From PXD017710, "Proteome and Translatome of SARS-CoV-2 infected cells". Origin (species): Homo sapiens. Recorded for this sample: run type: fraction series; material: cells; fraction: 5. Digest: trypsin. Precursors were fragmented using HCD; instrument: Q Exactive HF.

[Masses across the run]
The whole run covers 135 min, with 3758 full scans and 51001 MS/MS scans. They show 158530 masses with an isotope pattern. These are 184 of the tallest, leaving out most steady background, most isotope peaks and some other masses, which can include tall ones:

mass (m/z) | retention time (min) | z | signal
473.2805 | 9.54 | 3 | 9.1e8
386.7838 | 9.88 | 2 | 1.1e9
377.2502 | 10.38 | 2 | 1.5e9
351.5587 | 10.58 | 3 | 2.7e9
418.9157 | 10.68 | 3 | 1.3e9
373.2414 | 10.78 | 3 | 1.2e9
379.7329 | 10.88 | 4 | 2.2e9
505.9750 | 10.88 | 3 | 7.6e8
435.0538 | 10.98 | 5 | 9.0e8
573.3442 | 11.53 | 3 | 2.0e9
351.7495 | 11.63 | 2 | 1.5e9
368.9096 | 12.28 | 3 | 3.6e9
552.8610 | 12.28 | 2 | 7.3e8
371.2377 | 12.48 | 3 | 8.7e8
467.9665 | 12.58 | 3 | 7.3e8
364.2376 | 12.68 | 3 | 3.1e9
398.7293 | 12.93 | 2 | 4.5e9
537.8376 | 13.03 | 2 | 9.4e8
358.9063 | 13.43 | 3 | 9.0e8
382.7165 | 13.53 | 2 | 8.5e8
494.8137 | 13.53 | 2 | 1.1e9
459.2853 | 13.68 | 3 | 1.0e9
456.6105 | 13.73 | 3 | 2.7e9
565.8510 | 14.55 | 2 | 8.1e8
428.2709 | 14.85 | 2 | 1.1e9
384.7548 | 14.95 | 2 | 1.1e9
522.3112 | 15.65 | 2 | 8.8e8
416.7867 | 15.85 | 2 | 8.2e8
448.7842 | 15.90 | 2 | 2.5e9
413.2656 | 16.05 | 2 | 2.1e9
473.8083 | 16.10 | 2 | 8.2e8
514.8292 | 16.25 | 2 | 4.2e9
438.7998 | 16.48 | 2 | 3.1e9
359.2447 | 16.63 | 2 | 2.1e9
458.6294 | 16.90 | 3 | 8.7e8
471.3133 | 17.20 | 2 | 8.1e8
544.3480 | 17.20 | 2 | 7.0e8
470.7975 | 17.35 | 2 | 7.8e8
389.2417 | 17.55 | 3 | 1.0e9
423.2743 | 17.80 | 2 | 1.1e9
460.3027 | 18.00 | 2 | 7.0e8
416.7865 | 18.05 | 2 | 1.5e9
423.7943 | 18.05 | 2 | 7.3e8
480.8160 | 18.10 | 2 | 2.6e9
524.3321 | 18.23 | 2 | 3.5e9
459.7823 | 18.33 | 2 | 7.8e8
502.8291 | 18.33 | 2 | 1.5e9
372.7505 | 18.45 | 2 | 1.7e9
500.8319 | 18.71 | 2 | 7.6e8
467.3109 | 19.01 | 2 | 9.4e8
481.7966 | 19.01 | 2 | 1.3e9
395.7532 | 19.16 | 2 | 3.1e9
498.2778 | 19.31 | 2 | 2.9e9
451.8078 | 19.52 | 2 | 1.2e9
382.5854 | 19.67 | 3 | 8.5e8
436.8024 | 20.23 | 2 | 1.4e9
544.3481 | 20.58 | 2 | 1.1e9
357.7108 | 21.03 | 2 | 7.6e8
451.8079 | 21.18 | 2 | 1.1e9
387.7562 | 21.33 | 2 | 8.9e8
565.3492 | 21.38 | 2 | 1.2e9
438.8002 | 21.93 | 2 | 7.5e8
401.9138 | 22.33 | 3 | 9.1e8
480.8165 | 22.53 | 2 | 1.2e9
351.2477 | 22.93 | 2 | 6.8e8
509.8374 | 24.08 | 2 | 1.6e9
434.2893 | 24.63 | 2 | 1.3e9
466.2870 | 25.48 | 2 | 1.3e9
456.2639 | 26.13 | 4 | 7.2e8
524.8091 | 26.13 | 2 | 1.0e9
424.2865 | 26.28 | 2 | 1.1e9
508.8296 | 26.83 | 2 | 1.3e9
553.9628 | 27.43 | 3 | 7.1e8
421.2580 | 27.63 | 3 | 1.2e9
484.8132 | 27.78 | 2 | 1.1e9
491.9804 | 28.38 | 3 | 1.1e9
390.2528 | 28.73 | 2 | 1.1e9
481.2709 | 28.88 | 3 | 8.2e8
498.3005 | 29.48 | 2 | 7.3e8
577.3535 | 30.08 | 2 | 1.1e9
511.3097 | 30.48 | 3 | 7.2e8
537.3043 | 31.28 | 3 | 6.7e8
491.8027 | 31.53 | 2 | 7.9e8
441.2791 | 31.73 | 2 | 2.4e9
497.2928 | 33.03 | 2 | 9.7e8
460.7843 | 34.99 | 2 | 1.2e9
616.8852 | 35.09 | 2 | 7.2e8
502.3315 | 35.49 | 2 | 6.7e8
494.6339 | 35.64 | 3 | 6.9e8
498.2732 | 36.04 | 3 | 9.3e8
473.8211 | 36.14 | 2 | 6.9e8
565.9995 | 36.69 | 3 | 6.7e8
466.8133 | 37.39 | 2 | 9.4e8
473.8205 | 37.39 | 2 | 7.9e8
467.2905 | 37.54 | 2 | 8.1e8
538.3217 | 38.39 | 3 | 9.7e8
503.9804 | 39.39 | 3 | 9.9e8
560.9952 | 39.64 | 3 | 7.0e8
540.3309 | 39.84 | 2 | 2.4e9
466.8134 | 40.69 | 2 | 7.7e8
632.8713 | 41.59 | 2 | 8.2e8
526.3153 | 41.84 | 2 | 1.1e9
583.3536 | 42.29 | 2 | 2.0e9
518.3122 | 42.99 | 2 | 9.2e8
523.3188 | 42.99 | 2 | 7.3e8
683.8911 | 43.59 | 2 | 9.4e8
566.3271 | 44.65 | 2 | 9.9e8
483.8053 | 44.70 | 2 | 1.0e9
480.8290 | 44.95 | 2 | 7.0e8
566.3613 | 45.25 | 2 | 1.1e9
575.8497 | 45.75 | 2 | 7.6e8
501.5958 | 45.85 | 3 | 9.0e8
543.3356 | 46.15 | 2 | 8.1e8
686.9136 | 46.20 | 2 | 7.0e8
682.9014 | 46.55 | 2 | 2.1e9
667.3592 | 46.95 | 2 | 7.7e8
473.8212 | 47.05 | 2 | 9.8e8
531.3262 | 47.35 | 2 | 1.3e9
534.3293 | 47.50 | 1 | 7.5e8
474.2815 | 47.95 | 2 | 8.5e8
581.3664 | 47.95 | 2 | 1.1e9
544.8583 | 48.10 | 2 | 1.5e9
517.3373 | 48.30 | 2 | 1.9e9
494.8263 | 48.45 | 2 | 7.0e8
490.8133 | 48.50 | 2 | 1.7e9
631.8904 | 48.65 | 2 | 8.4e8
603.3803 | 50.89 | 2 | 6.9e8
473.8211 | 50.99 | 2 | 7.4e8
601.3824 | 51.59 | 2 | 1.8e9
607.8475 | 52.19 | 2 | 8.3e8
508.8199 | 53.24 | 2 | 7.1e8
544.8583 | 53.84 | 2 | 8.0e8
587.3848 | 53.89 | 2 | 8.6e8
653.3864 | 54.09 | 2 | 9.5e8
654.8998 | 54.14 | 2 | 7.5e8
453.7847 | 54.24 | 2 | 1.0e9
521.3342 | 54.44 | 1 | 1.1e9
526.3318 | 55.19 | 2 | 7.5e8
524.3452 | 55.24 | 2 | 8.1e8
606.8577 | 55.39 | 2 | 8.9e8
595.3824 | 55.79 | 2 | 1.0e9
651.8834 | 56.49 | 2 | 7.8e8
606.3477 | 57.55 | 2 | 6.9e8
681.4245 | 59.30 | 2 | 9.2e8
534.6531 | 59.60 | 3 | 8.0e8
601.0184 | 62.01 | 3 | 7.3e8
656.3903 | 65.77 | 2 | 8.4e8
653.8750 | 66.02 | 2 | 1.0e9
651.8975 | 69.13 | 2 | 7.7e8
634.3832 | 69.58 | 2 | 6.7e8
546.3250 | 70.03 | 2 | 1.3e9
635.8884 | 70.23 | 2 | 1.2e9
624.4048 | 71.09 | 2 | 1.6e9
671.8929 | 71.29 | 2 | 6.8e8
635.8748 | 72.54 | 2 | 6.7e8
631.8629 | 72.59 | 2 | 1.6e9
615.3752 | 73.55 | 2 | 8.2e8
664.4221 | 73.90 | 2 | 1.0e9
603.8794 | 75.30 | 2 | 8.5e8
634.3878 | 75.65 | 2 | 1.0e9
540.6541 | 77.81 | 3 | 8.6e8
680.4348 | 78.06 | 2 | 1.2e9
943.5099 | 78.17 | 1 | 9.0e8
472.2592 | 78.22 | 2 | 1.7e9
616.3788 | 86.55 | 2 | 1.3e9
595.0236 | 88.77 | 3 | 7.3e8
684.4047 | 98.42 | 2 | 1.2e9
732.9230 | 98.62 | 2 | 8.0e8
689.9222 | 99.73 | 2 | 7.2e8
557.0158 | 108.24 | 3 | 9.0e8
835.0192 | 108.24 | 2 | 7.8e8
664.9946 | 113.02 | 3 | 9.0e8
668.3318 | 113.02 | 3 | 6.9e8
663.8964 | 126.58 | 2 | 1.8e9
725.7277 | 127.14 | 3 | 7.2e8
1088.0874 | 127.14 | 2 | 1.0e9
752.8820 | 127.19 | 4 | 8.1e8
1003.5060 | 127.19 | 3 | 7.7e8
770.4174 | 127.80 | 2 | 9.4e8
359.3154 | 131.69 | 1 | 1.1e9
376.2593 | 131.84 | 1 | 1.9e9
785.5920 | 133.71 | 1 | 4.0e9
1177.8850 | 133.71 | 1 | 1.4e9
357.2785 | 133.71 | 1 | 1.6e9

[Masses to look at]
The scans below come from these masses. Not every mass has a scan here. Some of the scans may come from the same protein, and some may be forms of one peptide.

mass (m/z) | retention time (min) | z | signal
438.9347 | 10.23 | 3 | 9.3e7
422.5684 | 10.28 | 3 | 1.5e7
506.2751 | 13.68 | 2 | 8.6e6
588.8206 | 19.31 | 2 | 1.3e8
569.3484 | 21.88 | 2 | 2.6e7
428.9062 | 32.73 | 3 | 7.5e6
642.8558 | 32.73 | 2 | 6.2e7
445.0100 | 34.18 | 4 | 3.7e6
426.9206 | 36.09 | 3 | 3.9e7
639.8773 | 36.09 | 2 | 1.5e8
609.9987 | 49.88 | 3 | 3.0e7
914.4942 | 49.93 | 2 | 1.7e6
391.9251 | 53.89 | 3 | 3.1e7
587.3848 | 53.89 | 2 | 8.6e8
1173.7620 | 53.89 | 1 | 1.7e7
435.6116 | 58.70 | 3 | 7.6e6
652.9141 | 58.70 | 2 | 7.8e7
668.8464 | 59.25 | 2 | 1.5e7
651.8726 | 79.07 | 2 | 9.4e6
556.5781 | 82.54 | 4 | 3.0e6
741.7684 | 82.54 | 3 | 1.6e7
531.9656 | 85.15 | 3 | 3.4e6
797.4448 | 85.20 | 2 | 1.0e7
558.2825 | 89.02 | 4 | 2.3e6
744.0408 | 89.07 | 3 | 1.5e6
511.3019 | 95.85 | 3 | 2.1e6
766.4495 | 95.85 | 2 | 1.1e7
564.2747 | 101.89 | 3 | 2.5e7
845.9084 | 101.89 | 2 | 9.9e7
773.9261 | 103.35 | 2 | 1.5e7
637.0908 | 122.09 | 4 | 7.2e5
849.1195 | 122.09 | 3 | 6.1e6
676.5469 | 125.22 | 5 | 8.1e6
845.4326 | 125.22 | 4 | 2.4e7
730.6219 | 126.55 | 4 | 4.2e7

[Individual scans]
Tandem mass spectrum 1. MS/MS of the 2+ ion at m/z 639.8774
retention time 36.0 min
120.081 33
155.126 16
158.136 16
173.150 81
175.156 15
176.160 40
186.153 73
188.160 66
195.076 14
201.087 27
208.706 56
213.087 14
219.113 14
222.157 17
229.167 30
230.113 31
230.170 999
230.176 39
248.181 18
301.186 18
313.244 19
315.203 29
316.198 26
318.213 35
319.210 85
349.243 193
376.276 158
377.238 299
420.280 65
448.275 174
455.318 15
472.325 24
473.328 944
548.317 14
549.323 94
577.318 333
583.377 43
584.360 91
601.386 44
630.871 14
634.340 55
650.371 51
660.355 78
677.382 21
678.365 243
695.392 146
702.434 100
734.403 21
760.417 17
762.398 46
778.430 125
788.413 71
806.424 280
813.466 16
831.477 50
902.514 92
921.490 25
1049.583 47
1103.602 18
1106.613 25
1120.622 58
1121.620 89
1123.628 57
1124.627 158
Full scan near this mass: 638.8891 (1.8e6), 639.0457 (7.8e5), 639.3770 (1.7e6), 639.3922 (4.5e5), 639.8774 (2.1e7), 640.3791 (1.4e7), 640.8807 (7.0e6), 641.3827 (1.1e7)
Possible identities:
#1 (+229.16)-FAETQPK(+229.16) [99%]
What each peak is: 120.081 [immonium F]; 201.087 [int AE]; 230.113 [int TQ]; 230.170 [cleaved tag]; 349.243 [a1]; 376.276 [y1]; 377.238 [b1]; 420.280 [a2]; 448.275 [b2]; 455.318 [y2-H2O]; 473.328 [y2]; 549.323 [a3]; 577.318 [b3]; 583.377 [y3-H2O]; 584.360 [y3-NH3]; 601.386 [y3]; 630.871 [parent-H2O++]; 650.371 [a4]; 660.355 [b4-H2O]; 678.365 [b4]; 702.434 [y4]; 778.430 [a5]; 788.413 [b5-H2O]; 806.424 [b5]; 813.466 [y5-H2O]; 831.477 [y5]; 902.514 [y6]

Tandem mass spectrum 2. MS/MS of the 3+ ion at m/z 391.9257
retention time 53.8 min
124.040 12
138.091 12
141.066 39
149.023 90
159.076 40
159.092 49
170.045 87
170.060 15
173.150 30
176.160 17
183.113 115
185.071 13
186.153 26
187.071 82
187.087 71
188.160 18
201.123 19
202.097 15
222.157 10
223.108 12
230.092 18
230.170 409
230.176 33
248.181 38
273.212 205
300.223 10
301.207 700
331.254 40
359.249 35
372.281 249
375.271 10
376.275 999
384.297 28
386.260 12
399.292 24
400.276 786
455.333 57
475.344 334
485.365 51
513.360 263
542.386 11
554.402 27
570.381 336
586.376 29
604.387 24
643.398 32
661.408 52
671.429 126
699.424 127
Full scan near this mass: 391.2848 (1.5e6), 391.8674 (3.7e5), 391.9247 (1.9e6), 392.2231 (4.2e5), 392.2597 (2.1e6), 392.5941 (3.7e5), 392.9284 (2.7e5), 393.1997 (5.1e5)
Possible identities:
#1 (+229.16)-AVLGEVK(+229.16) [99%]
What each peak is: 159.076 [int GE-CO]; 187.071 [int GE]; 230.170 [cleaved tag]; 273.212 [a1]; 301.207 [b1]; 359.249 [y1-NH3]; 372.281 [a2]; 376.275 [y1]; 400.276 [b2]; 475.344 [y2]; 485.365 [a3]; 513.360 [b3]; 542.386 [a4]; 570.381 [b4]; 586.376 [y3-H2O]; 604.387 [y3]; 643.398 [y4-H2O]; 661.408 [y4]; 671.429 [a5]; 699.424 [b5]

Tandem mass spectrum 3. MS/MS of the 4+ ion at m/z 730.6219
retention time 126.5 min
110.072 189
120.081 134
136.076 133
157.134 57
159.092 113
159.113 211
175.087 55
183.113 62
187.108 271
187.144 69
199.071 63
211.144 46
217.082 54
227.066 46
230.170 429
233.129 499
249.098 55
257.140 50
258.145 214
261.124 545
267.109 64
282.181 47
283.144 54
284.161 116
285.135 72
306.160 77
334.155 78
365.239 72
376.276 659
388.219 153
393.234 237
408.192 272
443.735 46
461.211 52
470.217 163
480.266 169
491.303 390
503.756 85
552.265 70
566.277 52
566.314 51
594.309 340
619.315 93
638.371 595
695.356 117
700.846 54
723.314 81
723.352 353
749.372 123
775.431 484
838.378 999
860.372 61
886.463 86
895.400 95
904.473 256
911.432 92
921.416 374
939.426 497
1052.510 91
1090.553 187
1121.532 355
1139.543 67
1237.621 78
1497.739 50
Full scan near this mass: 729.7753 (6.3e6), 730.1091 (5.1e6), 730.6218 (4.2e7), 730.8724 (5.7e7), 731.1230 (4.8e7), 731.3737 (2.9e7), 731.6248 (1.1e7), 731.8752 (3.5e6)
Possible identities:
#1 (+229.16)-YSNEDTLSVALPYFWEHFDK(+229.16) [99%]
What each peak is: 110.072 [immonium H]; 120.081 [immonium F]; 136.076 [immonium Y]; 159.092 [immonium W]; 159.113 [int SV-CO]; 187.108 [int SV]; 199.071 [int DT-H2O]; 211.144 [int LP]; 217.082 [int DT]; 230.170 [cleaved tag]; 233.129 [int PY-CO]; 249.098 [int EH-H2O]; 257.140 [int HF-CO]; 258.145 [int SVA]; 261.124 [int PY]; 267.109 [int EH]; 282.181 [int ALP]; 285.135 [int HF]; 306.160 [int FW-CO]; 334.155 [int FW]; 365.239 [a1]; 376.276 [y1]; 388.219 [y4++]; 393.234 [b1]; 408.192 [int PYF]; 443.735 [y5-H2O++]; 480.266 [b2]; 491.303 [y2]; 566.314 [a3]; 594.309 [b3]; 619.315 [y7++]; 638.371 [y3]; 695.356 [a4]; 700.846 [y8++]; 723.314 [int PYFWE]; 723.352 [b4]; 749.372 [y9++]; 775.431 [y4]; 838.378 [b5]; 860.372 [int PYFWEH]; 886.463 [y5-H2O]; 904.473 [y5]; 911.432 [a6]; 921.416 [b6-H2O]; 939.426 [b6]; 1052.510 [b7]; 1090.553 [y6]; 1121.532 [b8-H2O]; 1139.543 [b8]; 1237.621 [y7]; 1497.739 [y9]

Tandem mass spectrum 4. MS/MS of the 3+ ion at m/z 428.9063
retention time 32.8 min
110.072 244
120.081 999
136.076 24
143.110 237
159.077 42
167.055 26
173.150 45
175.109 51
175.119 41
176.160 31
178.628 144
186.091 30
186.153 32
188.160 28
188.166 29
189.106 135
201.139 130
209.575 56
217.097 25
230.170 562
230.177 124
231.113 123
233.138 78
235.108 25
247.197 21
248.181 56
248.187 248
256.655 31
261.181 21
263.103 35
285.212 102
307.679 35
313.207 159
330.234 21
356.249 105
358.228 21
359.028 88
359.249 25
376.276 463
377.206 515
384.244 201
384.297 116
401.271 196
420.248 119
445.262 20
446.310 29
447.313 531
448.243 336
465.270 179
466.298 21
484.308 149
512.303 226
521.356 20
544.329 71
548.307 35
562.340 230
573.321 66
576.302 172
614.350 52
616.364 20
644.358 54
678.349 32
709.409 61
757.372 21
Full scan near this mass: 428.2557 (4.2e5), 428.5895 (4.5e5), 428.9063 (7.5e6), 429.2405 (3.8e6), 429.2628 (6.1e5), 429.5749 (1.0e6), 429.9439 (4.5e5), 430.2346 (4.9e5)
Possible identities:
#1 (+229.16)-M(+15.99)AQFDAK(+229.16) [99%]
What each peak is: 120.081 [immonium F]; 230.170 [cleaved tag]; 235.108 [int FD-CO]; 263.103 [int FD]; 359.249 [y1-NH3]; 376.276 [y1]; 377.206 [b1]; 384.244 [b2-CH4SO]; 420.248 [a2]; 447.313 [y2]; 448.243 [b2]; 512.303 [b3-CH4SO]; 544.329 [y3-H2O]; 548.307 [a3]; 562.340 [y3]; 576.302 [b3]; 709.409 [y4]

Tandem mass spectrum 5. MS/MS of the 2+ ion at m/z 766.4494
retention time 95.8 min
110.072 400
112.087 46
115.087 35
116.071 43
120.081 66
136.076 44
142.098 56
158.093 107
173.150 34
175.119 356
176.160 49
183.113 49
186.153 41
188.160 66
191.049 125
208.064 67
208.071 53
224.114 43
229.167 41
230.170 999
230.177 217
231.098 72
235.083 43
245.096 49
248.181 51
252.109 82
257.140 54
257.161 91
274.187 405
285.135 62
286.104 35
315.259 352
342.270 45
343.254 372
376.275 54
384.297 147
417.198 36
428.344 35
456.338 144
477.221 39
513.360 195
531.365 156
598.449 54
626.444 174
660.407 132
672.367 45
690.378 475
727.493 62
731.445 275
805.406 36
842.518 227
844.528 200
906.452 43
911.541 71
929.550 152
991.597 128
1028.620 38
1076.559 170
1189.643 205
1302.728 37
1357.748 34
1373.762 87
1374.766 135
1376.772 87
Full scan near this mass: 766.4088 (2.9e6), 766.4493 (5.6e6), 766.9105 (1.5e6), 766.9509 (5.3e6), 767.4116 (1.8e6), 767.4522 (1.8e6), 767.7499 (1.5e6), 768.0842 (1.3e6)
Possible identities:
#1 (+229.16)-ILGLTDSVTEVR [99%]
What each peak is: 112.087 [immonium R-NH3]; 158.093 [y1-NH3]; 175.119 [y1]; 230.170 [cleaved tag]; 231.098 [int TE]; 257.161 [y2-NH3]; 274.187 [y2]; 315.259 [a1]; 343.254 [b1]; 417.198 [int LTDS]; 428.344 [a2]; 456.338 [b2]; 513.360 [b3]; 598.449 [a4]; 626.444 [b4]; 672.367 [y6-H2O]; 690.378 [y6]; 727.493 [b5]; 805.406 [y7]; 842.518 [b6]; 906.452 [y8]; 911.541 [b7-H2O]; 929.550 [b7]; 1028.620 [b8]; 1076.559 [y10]; 1189.643 [y11]

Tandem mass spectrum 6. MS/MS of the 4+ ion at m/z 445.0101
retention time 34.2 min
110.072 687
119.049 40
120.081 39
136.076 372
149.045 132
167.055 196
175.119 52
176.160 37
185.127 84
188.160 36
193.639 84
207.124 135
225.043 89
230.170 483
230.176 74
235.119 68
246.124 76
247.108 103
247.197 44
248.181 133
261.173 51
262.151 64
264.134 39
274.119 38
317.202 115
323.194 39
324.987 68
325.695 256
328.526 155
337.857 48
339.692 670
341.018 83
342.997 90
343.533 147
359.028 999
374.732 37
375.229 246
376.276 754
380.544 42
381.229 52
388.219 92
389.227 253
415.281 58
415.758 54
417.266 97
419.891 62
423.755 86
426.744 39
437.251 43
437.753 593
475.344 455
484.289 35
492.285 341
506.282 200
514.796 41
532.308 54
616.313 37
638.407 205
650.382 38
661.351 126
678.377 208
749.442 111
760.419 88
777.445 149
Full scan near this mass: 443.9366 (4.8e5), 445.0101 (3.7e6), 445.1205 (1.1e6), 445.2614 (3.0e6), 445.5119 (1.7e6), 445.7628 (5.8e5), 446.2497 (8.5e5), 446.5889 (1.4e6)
Possible identities:
#1 (+229.16)-RYEVPHQYVK(+229.16) [99%]
What each peak is: 110.072 [immonium H]; 136.076 [immonium Y]; 193.639 [b1++]; 207.124 [int PH-CO]; 230.170 [cleaved tag]; 235.119 [int PH]; 337.857 [b6+++]; 339.692 [b3++]; 376.276 [y1]; 380.544 [b7+++]; 389.227 [b4++]; 437.753 [b5++]; 475.344 [y2]; 506.282 [b6++]; 532.308 [b2-NH3]; 638.407 [y3]; 650.382 [a3]; 661.351 [b3-NH3]; 678.377 [b3]; 749.442 [y4-NH3]; 760.419 [b4-NH3]; 777.445 [b4]

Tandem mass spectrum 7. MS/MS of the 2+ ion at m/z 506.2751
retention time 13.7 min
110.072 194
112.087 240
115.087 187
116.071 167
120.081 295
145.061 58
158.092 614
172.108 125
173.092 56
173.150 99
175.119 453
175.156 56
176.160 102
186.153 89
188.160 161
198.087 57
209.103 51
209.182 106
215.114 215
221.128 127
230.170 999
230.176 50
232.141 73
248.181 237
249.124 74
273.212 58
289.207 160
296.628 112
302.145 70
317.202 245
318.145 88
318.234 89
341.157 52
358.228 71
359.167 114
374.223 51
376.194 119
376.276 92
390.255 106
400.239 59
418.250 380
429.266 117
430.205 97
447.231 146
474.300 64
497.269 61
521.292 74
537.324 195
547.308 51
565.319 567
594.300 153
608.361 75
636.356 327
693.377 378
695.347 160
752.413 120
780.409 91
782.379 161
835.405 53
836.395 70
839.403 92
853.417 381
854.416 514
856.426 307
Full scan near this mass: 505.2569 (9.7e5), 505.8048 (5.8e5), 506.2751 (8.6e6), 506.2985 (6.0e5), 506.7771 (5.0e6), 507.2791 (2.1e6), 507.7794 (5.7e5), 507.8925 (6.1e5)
Possible identities:
#1 (+229.16)-STFAGSGR [99%]
What each peak is: 112.087 [immonium R-NH3]; 120.081 [immonium F]; 145.061 [int GS]; 158.092 [y1-NH3]; 175.119 [y1]; 215.114 [y2-NH3]; 221.128 [int TF-CO]; 230.170 [cleaved tag]; 232.141 [y2]; 249.124 [int TF]; 289.207 [a1]; 302.145 [y3-NH3]; 317.202 [b1]; 359.167 [y4-NH3]; 376.194 [y4]; 390.255 [a2]; 400.239 [b2-H2O]; 418.250 [b2]; 430.205 [y5-NH3]; 447.231 [y5]; 497.269 [parent-H2O++]; 537.324 [a3]; 547.308 [b3-H2O]; 565.319 [b3]; 594.300 [y6]; 608.361 [a4]; 636.356 [b4]; 693.377 [b5]; 695.347 [y7]; 752.413 [a6]; 780.409 [b6]

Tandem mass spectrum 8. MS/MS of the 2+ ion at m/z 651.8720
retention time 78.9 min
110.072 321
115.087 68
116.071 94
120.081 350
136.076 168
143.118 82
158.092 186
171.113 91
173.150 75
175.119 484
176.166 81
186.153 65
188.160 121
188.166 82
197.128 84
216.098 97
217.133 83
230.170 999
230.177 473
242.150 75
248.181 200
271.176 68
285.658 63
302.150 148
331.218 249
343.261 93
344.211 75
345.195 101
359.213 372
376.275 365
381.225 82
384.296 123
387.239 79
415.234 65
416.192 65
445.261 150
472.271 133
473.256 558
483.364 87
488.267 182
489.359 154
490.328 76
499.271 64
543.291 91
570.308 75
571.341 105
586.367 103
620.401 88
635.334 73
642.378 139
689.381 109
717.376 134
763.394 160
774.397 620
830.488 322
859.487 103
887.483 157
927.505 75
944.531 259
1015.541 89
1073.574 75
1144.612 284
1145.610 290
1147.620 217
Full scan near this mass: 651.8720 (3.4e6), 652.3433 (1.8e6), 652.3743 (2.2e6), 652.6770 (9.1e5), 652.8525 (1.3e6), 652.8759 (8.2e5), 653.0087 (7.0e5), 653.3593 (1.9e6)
Possible identities:
#1 (+229.16)-ENPFGIQIR [99%]
What each peak is: 120.081 [immonium F]; 158.092 [y1-NH3]; 175.119 [y1]; 230.170 [cleaved tag]; 271.176 [y2-NH3]; 302.150 [int PFG]; 331.218 [a1]; 359.213 [b1]; 415.234 [int PFGI]; 416.192 [int NPFG]; 445.261 [a2]; 473.256 [b2]; 543.291 [int PFGIQ]; 570.308 [b3]; 586.367 [y5]; 689.381 [a4]; 717.376 [b4]; 774.397 [b5]; 830.488 [y7]; 859.487 [a6]; 887.483 [b6]; 927.505 [y8-NH3]; 944.531 [y8]; 1015.541 [b7]

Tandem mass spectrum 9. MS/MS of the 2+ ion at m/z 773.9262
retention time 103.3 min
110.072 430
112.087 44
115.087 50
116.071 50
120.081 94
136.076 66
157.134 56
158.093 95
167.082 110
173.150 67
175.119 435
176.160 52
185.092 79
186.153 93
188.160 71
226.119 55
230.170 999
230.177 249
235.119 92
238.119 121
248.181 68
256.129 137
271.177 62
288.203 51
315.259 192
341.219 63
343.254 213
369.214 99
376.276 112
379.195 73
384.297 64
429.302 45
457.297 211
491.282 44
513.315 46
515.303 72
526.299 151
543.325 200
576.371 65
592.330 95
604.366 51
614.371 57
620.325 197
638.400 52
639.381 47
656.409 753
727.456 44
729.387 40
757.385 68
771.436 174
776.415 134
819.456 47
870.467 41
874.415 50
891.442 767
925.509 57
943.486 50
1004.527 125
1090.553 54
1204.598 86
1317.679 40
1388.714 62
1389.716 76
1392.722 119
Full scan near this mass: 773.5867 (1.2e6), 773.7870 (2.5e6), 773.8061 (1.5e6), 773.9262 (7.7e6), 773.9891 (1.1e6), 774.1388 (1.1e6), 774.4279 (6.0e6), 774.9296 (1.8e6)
Possible identities:
#1 (+229.16)-LNFGDDIPSALR [99%]
What each peak is: 112.087 [immonium R-NH3]; 120.081 [immonium F]; 158.093 [y1-NH3]; 167.082 [int PS-H2O]; 175.119 [y1]; 185.092 [int PS]; 230.170 [cleaved tag]; 238.119 [int PSA-H2O]; 256.129 [int PSA]; 271.177 [y2-NH3]; 288.203 [y2]; 315.259 [a1]; 343.254 [b1]; 369.214 [int IPSA]; 429.302 [a2]; 457.297 [b2]; 526.299 [y5-NH3]; 543.325 [y5]; 576.371 [a3]; 604.366 [b3]; 638.400 [y6-H2O]; 639.381 [y6-NH3]; 656.409 [y6]; 771.436 [y7]; 776.415 [b5]; 874.415 [b6-NH3]; 891.442 [b6]; 943.486 [y9]; 1004.527 [b7]; 1090.553 [y10]; 1204.598 [y11]

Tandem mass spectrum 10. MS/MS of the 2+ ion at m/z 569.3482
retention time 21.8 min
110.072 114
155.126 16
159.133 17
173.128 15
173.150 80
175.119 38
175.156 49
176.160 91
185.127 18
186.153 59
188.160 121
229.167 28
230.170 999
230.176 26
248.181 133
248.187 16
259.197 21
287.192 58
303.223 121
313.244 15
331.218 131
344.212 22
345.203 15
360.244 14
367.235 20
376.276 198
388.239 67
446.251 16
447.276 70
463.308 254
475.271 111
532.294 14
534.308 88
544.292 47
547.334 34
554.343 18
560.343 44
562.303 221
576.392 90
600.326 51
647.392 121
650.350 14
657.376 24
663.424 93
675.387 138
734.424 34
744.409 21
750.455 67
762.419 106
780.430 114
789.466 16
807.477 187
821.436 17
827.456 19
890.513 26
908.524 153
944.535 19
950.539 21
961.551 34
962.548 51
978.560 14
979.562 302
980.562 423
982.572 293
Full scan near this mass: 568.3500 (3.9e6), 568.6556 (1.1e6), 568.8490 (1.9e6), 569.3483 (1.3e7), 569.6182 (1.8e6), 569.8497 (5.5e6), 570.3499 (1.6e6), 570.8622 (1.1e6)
Possible identities:
#1 (+229.16)-TGSSLSK(+229.16) [99%]
What each peak is: 230.170 [cleaved tag]; 303.223 [a1]; 331.218 [b1]; 360.244 [a2]; 376.276 [y1]; 388.239 [b2]; 447.276 [a3]; 463.308 [y2]; 475.271 [b3]; 534.308 [a4]; 544.292 [b4-H2O]; 560.343 [parent-H2O++]; 562.303 [b4]; 576.392 [y3]; 647.392 [a5]; 657.376 [b5-H2O]; 663.424 [y4]; 675.387 [b5]; 734.424 [a6]; 744.409 [b6-H2O]; 750.455 [y5]; 762.419 [b6]; 789.466 [y6-H2O]; 807.477 [y6]

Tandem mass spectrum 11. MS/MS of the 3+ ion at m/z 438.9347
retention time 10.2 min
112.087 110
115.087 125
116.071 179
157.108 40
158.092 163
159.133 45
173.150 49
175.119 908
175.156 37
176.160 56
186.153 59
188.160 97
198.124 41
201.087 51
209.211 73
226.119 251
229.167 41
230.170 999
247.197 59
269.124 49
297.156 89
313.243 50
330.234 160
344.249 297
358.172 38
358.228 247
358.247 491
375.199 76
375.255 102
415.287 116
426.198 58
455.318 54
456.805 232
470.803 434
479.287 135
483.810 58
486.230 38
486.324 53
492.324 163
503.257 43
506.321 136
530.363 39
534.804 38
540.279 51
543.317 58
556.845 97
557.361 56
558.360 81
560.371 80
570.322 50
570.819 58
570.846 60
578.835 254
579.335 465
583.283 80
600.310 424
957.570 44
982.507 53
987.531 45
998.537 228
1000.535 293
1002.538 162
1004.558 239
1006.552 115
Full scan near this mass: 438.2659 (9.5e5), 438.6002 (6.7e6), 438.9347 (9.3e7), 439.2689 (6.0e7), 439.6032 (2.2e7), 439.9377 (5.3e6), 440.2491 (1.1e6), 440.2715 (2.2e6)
Possible identities:
#1 (+229.16)-QK(+229.16)PQAER [99%]
What each peak is: 112.087 [immonium R-NH3]; 157.108 [y1-H2O]; 158.092 [y1-NH3]; 175.119 [y1]; 230.170 [cleaved tag]; 297.156 [int PQA]; 330.234 [a1]; 358.172 [y3-NH3]; 358.228 [b1]; 358.247 [b2++]; 375.199 [y3]; 426.198 [int PQAE]; 470.803 [b4++]; 479.287 [y6++]; 486.230 [y4-NH3]; 503.257 [y4]; 506.321 [b5++]; 570.846 [b6++]; 583.283 [y5-NH3]; 600.310 [y5]; 957.570 [y6]

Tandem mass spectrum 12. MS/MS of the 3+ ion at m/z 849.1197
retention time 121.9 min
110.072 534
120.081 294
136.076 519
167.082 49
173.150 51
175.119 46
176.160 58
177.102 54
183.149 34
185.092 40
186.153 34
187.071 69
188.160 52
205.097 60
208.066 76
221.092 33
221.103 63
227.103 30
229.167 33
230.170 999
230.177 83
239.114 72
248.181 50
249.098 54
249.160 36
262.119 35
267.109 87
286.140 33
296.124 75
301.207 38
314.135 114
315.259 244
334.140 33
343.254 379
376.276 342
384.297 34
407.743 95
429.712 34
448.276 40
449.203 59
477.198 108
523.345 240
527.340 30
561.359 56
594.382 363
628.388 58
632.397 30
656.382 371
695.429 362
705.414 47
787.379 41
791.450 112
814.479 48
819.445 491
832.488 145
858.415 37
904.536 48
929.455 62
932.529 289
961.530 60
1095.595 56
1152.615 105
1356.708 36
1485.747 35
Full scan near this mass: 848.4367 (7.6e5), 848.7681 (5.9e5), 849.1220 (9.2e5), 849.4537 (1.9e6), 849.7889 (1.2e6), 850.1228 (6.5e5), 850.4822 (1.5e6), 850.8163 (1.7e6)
Possible identities:
#1 (+229.16)-LPSEYIYGFGEVEHTAFK(+229.16) [99%]
What each peak is: 110.072 [immonium H]; 120.081 [immonium F]; 136.076 [immonium Y]; 167.082 [int PS-H2O]; 177.102 [int GF-CO]; 185.092 [int PS]; 187.071 [int GE]; 205.097 [int GF]; 221.092 [int YG]; 221.103 [int HT-H2O]; 230.170 [cleaved tag]; 239.114 [int HT]; 249.098 [int EH-H2O]; 262.119 [int GFG]; 267.109 [int EH]; 286.140 [int GEV]; 296.124 [int PSE-H2O]; 314.135 [int PSE]; 315.259 [a1]; 334.140 [int FGE]; 343.254 [b1]; 376.276 [y1]; 407.743 [y5-H2O++]; 477.198 [int PSEY]; 523.345 [y2]; 527.340 [b3]; 594.382 [y3]; 628.388 [a4]; 656.382 [b4]; 695.429 [y4]; 791.450 [a5]; 814.479 [y5-H2O]; 819.445 [b5]; 832.488 [y5]; 904.536 [a6]; 932.529 [b6]; 961.530 [y6]; 1095.595 [b7]; 1152.615 [b8]; 1356.708 [b10]; 1485.747 [b11]

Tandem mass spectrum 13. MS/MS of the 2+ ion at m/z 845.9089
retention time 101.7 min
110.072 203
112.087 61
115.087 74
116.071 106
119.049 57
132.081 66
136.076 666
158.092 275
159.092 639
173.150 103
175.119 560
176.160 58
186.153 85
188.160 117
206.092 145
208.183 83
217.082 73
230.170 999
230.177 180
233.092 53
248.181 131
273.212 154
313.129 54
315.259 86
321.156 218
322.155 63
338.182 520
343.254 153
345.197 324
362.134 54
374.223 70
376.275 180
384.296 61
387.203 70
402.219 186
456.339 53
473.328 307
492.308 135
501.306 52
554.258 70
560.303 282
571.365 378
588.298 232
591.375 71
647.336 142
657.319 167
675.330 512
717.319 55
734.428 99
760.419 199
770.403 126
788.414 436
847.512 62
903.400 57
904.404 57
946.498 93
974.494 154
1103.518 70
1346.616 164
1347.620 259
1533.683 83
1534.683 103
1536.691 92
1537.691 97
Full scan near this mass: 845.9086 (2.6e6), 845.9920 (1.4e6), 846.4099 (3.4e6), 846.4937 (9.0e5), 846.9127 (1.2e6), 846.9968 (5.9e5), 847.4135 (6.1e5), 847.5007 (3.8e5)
Possible identities:
#1 (+229.16)-DGWSLWYSEYR [99%]
What each peak is: 112.087 [immonium R-NH3]; 136.076 [immonium Y]; 158.092 [y1-NH3]; 159.092 [immonium W]; 175.119 [y1]; 217.082 [int SE]; 230.170 [cleaved tag]; 321.156 [y2-NH3]; 338.182 [y2]; 345.197 [b1]; 374.223 [a2]; 387.203 [int WSL]; 402.219 [b2]; 554.258 [y4]; 560.303 [a3]; 588.298 [b3]; 647.336 [a4]; 657.319 [b4-H2O]; 675.330 [b4]; 717.319 [y5]; 760.419 [a5]; 770.403 [b5-H2O]; 788.414 [b5]; 903.400 [y6]; 904.404 [y6 isotope]; 946.498 [a6]; 974.494 [b6]; 1103.518 [y8]; 1346.616 [y10]; 1347.620 [y10 isotope]

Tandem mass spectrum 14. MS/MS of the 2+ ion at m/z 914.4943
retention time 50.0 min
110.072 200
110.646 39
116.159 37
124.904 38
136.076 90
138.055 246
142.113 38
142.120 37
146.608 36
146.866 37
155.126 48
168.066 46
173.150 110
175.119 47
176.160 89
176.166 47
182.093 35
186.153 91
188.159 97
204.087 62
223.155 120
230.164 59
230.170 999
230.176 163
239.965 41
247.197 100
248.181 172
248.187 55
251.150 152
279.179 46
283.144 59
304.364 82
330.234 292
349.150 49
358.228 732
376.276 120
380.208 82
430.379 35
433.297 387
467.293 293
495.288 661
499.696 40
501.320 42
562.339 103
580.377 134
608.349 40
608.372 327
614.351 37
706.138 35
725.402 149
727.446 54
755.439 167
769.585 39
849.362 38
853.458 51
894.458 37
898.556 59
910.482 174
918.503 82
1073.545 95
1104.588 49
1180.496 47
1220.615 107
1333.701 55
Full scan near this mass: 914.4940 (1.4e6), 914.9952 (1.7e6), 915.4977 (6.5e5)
Possible identities:
#1 (+229.16)-QHLFYGQYEGK(+229.16) [99%]
What each peak is: 110.072 [immonium H]; 136.076 [immonium Y]; 223.155 [int HL-CO]; 230.170 [cleaved tag]; 251.150 [int HL]; 330.234 [a1]; 349.150 [int YGQ]; 358.228 [b1]; 376.276 [y1]; 433.297 [y2]; 467.293 [a2]; 495.288 [b2]; 562.339 [y3]; 580.377 [a3]; 608.372 [b3]; 725.402 [y4]; 727.446 [a4]; 755.439 [b4]; 853.458 [y5]; 910.482 [y6]; 918.503 [b5]; 1073.545 [y7]; 1220.615 [y8]; 1333.701 [y9]

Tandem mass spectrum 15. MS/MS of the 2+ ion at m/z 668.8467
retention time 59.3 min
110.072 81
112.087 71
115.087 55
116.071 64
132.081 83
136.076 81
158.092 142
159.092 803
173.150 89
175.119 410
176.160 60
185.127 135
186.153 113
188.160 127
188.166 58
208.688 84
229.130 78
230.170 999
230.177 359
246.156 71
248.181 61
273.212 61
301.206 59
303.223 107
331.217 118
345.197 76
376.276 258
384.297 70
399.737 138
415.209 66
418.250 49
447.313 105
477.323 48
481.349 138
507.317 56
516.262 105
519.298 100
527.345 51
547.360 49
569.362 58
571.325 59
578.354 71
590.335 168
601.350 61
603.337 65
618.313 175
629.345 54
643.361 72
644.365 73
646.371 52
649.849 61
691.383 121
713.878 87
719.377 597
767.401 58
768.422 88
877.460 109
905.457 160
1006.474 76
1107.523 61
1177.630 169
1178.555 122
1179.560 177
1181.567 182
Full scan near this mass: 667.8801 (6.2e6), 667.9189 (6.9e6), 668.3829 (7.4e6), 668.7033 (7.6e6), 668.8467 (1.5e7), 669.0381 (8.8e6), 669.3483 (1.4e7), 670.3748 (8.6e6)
Possible identities:
#1 (+229.16)-TSTAEWWAR [99%]
What each peak is: 112.087 [immonium R-NH3]; 158.092 [y1-NH3]; 159.092 [immonium W]; 175.119 [y1]; 229.130 [y2-NH3]; 230.170 [cleaved tag]; 246.156 [y2]; 303.223 [a1]; 331.217 [b1]; 415.209 [y3-NH3]; 418.250 [b2]; 519.298 [b3]; 590.335 [b4]; 618.313 [y4]; 691.383 [a5]; 719.377 [b5]; 877.460 [a6]; 905.457 [b6]; 1006.474 [y8]

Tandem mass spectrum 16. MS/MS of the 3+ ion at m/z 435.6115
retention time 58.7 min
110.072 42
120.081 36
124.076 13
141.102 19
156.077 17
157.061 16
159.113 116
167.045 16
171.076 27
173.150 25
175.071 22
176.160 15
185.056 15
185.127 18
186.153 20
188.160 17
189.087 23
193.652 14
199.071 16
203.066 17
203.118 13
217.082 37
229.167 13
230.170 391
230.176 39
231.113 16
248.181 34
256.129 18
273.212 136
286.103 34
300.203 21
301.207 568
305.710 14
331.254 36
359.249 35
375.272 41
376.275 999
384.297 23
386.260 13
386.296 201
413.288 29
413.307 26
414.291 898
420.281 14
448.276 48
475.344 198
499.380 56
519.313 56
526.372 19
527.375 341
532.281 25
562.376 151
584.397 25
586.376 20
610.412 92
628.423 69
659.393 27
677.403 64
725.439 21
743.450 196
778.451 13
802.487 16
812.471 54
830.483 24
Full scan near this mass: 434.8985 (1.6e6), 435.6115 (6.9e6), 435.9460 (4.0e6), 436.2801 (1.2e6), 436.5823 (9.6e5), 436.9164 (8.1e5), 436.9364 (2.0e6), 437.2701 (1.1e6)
Possible identities:
#1 (+229.16)-AIITDSVK(+229.16) [99%]
What each peak is: 175.071 [int DS-CO]; 185.056 [int DS-H2O]; 189.087 [int TD-CO]; 199.071 [int TD-H2O]; 203.066 [int DS]; 217.082 [int TD]; 230.170 [cleaved tag]; 273.212 [a1]; 301.207 [b1]; 359.249 [y1-NH3]; 376.275 [y1]; 386.296 [a2]; 414.291 [b2]; 475.344 [y2]; 499.380 [a3]; 527.375 [b3]; 562.376 [y3]; 610.412 [b4-H2O]; 628.423 [b4]; 659.393 [y4-H2O]; 677.403 [y4]; 725.439 [b5-H2O]; 743.450 [b5]; 778.451 [y5]; 802.487 [a6]; 812.471 [b6-H2O]; 830.483 [b6]

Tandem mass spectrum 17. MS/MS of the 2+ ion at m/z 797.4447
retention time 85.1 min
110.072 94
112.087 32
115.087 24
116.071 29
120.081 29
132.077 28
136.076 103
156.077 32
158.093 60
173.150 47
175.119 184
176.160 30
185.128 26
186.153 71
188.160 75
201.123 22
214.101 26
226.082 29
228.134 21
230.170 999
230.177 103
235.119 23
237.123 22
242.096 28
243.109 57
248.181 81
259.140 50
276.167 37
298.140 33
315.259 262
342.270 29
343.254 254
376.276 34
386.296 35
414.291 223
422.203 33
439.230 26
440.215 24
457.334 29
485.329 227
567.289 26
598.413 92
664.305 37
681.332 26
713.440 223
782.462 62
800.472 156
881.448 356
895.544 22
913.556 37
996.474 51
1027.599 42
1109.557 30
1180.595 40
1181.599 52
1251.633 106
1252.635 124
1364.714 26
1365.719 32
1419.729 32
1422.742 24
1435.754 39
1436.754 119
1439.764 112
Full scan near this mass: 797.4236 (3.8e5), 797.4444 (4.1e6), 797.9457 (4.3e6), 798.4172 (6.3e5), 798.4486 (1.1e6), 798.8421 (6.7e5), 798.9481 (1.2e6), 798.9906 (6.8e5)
Possible identities:
#1 (+229.16)-IAAIDSLNQYTR [99%]
What each peak is: 112.087 [immonium R-NH3]; 136.076 [immonium Y]; 158.093 [y1-NH3]; 175.119 [y1]; 185.128 [int AI]; 201.123 [int SL]; 228.134 [int LN]; 230.170 [cleaved tag]; 243.109 [int NQ]; 259.140 [y2-NH3]; 276.167 [y2]; 315.259 [a1]; 343.254 [b1]; 386.296 [a2]; 414.291 [b2]; 422.203 [y3-NH3]; 439.230 [y3]; 457.334 [a3]; 485.329 [b3]; 567.289 [y4]; 598.413 [b4]; 664.305 [y5-NH3]; 681.332 [y5]; 713.440 [b5]; 782.462 [b6-H2O]; 800.472 [b6]; 881.448 [y7]; 895.544 [b7-H2O]; 913.556 [b7]; 996.474 [y8]; 1027.599 [b8]; 1109.557 [y9]; 1180.595 [y10]; 1181.599 [y10 isotope]; 1251.633 [y11]; 1252.635 [y11 isotope]

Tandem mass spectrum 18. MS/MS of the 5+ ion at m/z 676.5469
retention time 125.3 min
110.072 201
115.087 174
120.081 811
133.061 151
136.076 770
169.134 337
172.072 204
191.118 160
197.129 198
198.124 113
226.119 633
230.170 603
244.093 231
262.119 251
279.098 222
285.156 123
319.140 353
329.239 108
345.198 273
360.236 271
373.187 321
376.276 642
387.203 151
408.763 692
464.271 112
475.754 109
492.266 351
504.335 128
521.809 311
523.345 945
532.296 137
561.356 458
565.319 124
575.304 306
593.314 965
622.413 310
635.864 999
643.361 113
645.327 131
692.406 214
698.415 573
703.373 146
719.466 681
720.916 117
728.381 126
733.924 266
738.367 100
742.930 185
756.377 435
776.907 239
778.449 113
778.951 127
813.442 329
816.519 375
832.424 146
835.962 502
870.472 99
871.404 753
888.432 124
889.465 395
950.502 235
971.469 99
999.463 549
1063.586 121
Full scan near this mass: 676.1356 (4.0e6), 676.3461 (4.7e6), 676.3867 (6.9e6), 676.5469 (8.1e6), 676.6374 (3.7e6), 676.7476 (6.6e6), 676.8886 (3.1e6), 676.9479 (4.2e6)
Possible identities:
#1 (+229.16)-DFTYDQVAFNGLPQFVQDLHDHGQK(+229.16) isolated at M+1 [95%]
What each peak is: 110.072 [immonium H]; 120.081 [immonium F]; 136.076 [immonium Y]; 172.072 [int NG]; 198.124 [int PQ-CO]; 226.119 [int PQ]; 230.170 [cleaved tag]; 244.093 [int DQ]; 262.119 [int FN]; 279.098 [int YD]; 285.156 [int NGL]; 319.140 [int FNG]; 345.198 [b1]; 373.187 [int PQF]; 376.276 [y1]; 464.271 [a2]; 475.754 [y6++]; 492.266 [b2]; 504.335 [y2]; 532.296 [y7++]; 561.356 [y3]; 565.319 [a3]; 575.304 [b3-H2O]; 593.314 [b3]; 645.327 [y9-NH3++]; 698.415 [y4]; 703.373 [y10++]; 728.381 [a4]; 738.367 [b4-H2O]; 756.377 [b4]; 776.907 [y11++]; 813.442 [y5]; 832.424 [y12-NH3++]; 871.404 [b5]; 889.465 [y13++]; 950.502 [y6]; 971.469 [a6]; 999.463 [b6]; 1063.586 [y7]

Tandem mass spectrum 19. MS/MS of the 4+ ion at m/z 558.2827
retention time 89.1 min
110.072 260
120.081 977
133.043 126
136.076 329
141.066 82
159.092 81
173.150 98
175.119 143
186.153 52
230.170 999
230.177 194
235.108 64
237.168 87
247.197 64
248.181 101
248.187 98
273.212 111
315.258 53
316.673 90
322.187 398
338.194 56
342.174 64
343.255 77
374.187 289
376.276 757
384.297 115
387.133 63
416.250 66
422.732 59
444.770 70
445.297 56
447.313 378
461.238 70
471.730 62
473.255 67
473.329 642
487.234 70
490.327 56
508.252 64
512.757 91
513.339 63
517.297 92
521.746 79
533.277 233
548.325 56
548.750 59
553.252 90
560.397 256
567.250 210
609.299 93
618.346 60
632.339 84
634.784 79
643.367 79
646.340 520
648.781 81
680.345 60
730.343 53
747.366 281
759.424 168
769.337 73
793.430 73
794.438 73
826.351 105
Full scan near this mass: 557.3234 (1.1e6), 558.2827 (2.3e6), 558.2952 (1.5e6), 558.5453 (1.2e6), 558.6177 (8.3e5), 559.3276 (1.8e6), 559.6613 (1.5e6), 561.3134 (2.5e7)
Possible identities:
#1 (+229.16)-RMDDPEC(+57.02)YFNSLPK(+229.16) [99%]
What each peak is: 120.081 [immonium F]; 133.043 [immonium C(cam)]; 136.076 [immonium Y]; 230.170 [cleaved tag]; 237.168 [y2++]; 316.673 [b3++]; 374.187 [b4++]; 376.276 [y1]; 387.133 [int PEC(+57.02)]; 473.329 [y2]; 487.234 [b6++]; 567.250 [b7++]; 632.339 [b3]; 648.781 [b8++]; 730.343 [b4-NH3]; 747.366 [b4]

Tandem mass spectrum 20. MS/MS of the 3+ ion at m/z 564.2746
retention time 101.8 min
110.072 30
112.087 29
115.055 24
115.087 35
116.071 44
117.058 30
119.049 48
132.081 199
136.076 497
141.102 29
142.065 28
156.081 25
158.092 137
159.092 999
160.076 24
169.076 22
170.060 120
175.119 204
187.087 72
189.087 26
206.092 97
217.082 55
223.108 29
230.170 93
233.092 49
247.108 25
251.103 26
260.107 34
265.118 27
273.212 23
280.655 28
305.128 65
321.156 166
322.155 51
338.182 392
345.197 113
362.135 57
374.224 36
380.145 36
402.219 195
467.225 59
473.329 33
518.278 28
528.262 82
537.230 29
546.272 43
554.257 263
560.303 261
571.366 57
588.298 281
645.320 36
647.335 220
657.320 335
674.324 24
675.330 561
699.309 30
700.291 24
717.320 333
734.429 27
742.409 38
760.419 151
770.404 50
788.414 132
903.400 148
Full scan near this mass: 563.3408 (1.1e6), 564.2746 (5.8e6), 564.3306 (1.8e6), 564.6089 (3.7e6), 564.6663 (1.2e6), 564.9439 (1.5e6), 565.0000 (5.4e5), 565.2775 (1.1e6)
The same neutral mass as scan 13, at another charge and at about the same time. The peaks in common include that scan's b3, b4, b5, y1, y2, y4, y5 and y6.
Possible identities:
#1 (+229.16)-DGWSLWYSEYR [99%]
What each peak is: 112.087 [immonium R-NH3]; 136.076 [immonium Y]; 158.092 [y1-NH3]; 159.092 [immonium W]; 175.119 [y1]; 189.087 [int SE-CO]; 217.082 [int SE]; 223.108 [int YS-CO]; 230.170 [cleaved tag]; 233.092 [int YS-H2O]; 251.103 [int YS]; 321.156 [y2-NH3]; 338.182 [y2]; 345.197 [b1]; 362.135 [int YSE-H2O]; 374.224 [a2]; 380.145 [int YSE]; 402.219 [b2]; 467.225 [y3]; 537.230 [y4-NH3]; 554.257 [y4]; 560.303 [a3]; 588.298 [b3]; 647.335 [a4]; 657.320 [b4-H2O]; 675.330 [b4]; 699.309 [y5-H2O]; 700.291 [y5-NH3]; 717.320 [y5]; 760.419 [a5]; 770.404 [b5-H2O]; 788.414 [b5]; 903.400 [y6]

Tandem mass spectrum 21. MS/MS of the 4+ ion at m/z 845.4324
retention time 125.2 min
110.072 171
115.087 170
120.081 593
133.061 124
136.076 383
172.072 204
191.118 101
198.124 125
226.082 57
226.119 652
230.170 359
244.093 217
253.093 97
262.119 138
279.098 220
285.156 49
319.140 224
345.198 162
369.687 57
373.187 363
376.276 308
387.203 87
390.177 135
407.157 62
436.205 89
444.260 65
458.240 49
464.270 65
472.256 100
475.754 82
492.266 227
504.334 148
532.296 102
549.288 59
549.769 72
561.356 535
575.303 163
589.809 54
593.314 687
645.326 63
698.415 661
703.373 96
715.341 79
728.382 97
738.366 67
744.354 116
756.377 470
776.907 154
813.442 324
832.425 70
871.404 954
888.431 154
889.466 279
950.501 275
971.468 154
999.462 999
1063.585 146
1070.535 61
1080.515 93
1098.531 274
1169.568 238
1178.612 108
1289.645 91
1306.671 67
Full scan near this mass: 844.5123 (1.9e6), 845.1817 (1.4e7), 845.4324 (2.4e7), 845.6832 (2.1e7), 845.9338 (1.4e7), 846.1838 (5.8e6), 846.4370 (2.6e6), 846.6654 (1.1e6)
Possible identities:
#1 (+229.16)-DFTYDQVAFNGLPQFVQDLHDHGQK(+229.16) isolated at M+1 [99%]
What each peak is: 110.072 [immonium H]; 120.081 [immonium F]; 136.076 [immonium Y]; 172.072 [int NG]; 198.124 [int PQ-CO]; 226.119 [int PQ]; 230.170 [cleaved tag]; 244.093 [int DQ]; 253.093 [int HD]; 262.119 [int FN]; 279.098 [int YD]; 285.156 [int NGL]; 319.140 [int FNG]; 345.198 [b1]; 373.187 [int PQF]; 376.276 [y1]; 390.177 [int AFNG]; 407.157 [int YDQ]; 464.270 [a2]; 472.256 [int PQFV]; 475.754 [y6++]; 492.266 [b2]; 504.334 [y2]; 532.296 [y7++]; 561.356 [y3]; 575.303 [b3-H2O]; 589.809 [y8++]; 593.314 [b3]; 645.326 [y9-NH3++]; 698.415 [y4]; 703.373 [y10++]; 715.341 [int PQFVQD]; 728.382 [a4]; 738.366 [b4-H2O]; 756.377 [b4]; 776.907 [y11++]; 813.442 [y5]; 832.425 [y12-NH3++]; 871.404 [b5]; 889.466 [y13++]; 950.501 [y6]; 971.468 [a6]; 999.462 [b6]; 1063.585 [y7]; 1070.535 [a7]; 1080.515 [b7-H2O]; 1098.531 [b7]; 1169.568 [b8]; 1178.612 [y8]; 1289.645 [y9-NH3]; 1306.671 [y9]

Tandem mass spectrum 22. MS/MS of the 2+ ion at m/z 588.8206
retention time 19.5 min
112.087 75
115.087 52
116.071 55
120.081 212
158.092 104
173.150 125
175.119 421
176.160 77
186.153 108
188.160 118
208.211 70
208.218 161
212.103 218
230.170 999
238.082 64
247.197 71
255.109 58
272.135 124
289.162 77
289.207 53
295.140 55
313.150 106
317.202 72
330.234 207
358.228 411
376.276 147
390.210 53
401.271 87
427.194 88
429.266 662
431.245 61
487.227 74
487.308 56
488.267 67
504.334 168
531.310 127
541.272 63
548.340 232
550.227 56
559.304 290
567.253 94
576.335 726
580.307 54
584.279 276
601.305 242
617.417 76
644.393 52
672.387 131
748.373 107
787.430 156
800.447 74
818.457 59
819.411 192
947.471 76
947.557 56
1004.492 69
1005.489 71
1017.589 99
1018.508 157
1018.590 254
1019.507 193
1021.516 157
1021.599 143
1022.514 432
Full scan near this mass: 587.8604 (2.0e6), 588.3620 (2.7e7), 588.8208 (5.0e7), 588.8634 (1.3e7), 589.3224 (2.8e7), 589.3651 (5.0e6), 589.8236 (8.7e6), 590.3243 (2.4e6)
Possible identities:
#1 (+229.16)-QAFPNTNR [99%]
What each peak is: 112.087 [immonium R-NH3]; 120.081 [immonium F]; 158.092 [y1-NH3]; 175.119 [y1]; 212.103 [int PN]; 230.170 [cleaved tag]; 272.135 [y2-NH3]; 289.162 [y2]; 295.140 [int PNT-H2O]; 313.150 [int PNT]; 330.234 [a1]; 358.228 [b1]; 390.210 [y3]; 401.271 [a2]; 427.194 [int PNTN]; 429.266 [b2]; 487.227 [y4-NH3]; 548.340 [a3]; 559.304 [b3-NH3]; 576.335 [b3]; 580.307 [parent-NH3++]; 584.279 [y5-NH3]; 601.305 [y5]; 748.373 [y6]; 787.430 [b5]; 819.411 [y7]
Likely also present: (+229.16)-SNGAIQK(+229.16) (2+), giving 376.276 [y1]; 431.245 [b2]; 488.267 [b3]; 504.334 [y2]; 617.417 [y3]; 672.387 [b5]; 800.447 [b6]

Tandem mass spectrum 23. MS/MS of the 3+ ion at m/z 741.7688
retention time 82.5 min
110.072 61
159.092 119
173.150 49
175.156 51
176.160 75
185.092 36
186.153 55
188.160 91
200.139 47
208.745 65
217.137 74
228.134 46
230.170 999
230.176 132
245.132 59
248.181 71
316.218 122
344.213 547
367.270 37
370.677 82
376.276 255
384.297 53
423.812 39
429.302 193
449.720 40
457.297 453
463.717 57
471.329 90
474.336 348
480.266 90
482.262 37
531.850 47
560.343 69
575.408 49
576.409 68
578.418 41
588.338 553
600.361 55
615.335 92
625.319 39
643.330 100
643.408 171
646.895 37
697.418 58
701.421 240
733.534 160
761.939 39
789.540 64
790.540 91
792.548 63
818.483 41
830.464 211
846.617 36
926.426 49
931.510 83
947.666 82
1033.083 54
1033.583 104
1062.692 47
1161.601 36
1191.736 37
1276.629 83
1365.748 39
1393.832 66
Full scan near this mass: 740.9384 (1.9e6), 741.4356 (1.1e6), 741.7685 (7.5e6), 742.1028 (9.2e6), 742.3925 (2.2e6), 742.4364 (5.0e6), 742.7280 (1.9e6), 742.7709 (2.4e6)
Possible identities:
#1 (+229.16)-NLMIETTEDTIK(+229.16)K(+229.16) [99%]
What each peak is: 217.137 [int LM-CO]; 230.170 [cleaved tag]; 245.132 [int LM]; 316.218 [a1]; 344.213 [b1]; 367.270 [y2++]; 376.276 [y1]; 423.812 [y3++]; 429.302 [a2]; 457.297 [b2]; 474.336 [y4++]; 531.850 [y5++]; 560.343 [a3]; 588.338 [b3]; 646.895 [y7++]; 697.418 [y8++]; 701.421 [b4]; 733.534 [y2]; 761.939 [y9++]; 818.483 [y10++]; 830.464 [b5]; 846.617 [y3]; 931.510 [b6]; 947.666 [y4]; 1062.692 [y5]; 1161.601 [b8]; 1191.736 [y6]; 1276.629 [b9]; 1393.832 [y8]

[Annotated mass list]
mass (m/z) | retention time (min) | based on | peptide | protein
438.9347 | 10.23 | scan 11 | (+229.16)-QK(+229.16)PQAER | EEF1G
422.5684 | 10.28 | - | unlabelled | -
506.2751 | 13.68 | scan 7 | (+229.16)-STFAGSGR | SI
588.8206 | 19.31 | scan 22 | (+229.16)-QAFPNTNR | EEF1G
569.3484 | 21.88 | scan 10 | (+229.16)-TGSSLSK(+229.16) | SI
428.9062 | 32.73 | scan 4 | (+229.16)-M(+15.99)AQFDAK(+229.16) | EEF1G
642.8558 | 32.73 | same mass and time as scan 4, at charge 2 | (+229.16)-M(+15.99)AQFDAK(+229.16) | EEF1G
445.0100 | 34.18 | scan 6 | (+229.16)-RYEVPHQYVK(+229.16) | SI
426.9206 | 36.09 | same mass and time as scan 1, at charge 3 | (+229.16)-FAETQPK(+229.16) | EEF1G
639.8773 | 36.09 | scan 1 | (+229.16)-FAETQPK(+229.16) | EEF1G
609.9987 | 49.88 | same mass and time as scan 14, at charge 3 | (+229.16)-QHLFYGQYEGK(+229.16) | IPO9
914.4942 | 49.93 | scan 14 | (+229.16)-QHLFYGQYEGK(+229.16) | IPO9
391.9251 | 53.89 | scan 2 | (+229.16)-AVLGEVK(+229.16) | EEF1G
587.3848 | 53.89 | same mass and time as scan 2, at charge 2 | (+229.16)-AVLGEVK(+229.16) | EEF1G
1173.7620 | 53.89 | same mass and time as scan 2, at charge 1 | (+229.16)-AVLGEVK(+229.16) | EEF1G
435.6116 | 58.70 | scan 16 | (+229.16)-AIITDSVK(+229.16) | IPO9
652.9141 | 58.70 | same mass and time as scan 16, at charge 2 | (+229.16)-AIITDSVK(+229.16) | IPO9
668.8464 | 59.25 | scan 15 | (+229.16)-TSTAEWWAR | SI
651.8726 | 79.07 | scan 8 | (+229.16)-ENPFGIQIR | SI
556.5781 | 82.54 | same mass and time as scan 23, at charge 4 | (+229.16)-NLMIETTEDTIK(+229.16)K(+229.16) | RBM47
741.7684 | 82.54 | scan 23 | (+229.16)-NLMIETTEDTIK(+229.16)K(+229.16) | RBM47
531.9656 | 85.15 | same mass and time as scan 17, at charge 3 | (+229.16)-IAAIDSLNQYTR | KYAT3
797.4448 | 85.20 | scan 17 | (+229.16)-IAAIDSLNQYTR | KYAT3
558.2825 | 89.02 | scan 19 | (+229.16)-RMDDPEC(+57.02)YFNSLPK(+229.16) | KYAT3
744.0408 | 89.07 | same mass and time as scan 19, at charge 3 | (+229.16)-RMDDPEC(+57.02)YFNSLPK(+229.16) | KYAT3
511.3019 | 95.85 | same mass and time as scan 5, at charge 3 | (+229.16)-ILGLTDSVTEVR | SI
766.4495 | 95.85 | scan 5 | (+229.16)-ILGLTDSVTEVR | SI
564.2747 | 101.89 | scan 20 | (+229.16)-DGWSLWYSEYR | EEF1G
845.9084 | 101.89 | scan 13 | (+229.16)-DGWSLWYSEYR | EEF1G
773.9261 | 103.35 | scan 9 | (+229.16)-LNFGDDIPSALR | STUB1
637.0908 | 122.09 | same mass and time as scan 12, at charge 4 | (+229.16)-LPSEYIYGFGEVEHTAFK(+229.16) | SI
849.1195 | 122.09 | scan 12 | (+229.16)-LPSEYIYGFGEVEHTAFK(+229.16) | SI
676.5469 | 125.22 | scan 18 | (+229.16)-DFTYDQVAFNGLPQFVQDLHDHGQK(+229.16) isolated at M+1 | SI
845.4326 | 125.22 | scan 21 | (+229.16)-DFTYDQVAFNGLPQFVQDLHDHGQK(+229.16) isolated at M+1 | SI
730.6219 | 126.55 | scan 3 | (+229.16)-YSNEDTLSVALPYFWEHFDK(+229.16) | EEF1G

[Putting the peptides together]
- Scans 1, 2, 3, 4, 11, 13, 20 and 22: 7 peptides of Elongation factor 1-gamma (EEF1G, P26641). These scans cover residues 182-189, 202-208, 213-219, 221-227, 242-248 and 297-327 of its 437 residues.
- Scans 5, 6, 7, 8, 10, 12, 15, 18 and 21: 8 peptides of Sucrase-isomaltase, intestinal (SI, P14410). These scans cover residues 169-178, 397-421, 589-596, 880-891, 964-970, 1069-1077, 1106-1123 and 1368-1376 of its 1827 residues.
- Scans 14 and 16: 2 peptides of Importin-9 (IPO9, Q96P70). These scans cover residues 459-466 and 847-857 of its 1041 residues.
- Scans 17 and 19: 2 peptides of Kynurenine--oxoglutarate transaminase 3 (KYAT3, Q6YP21). These scans cover residues 88-99 and 331-344 of its 454 residues.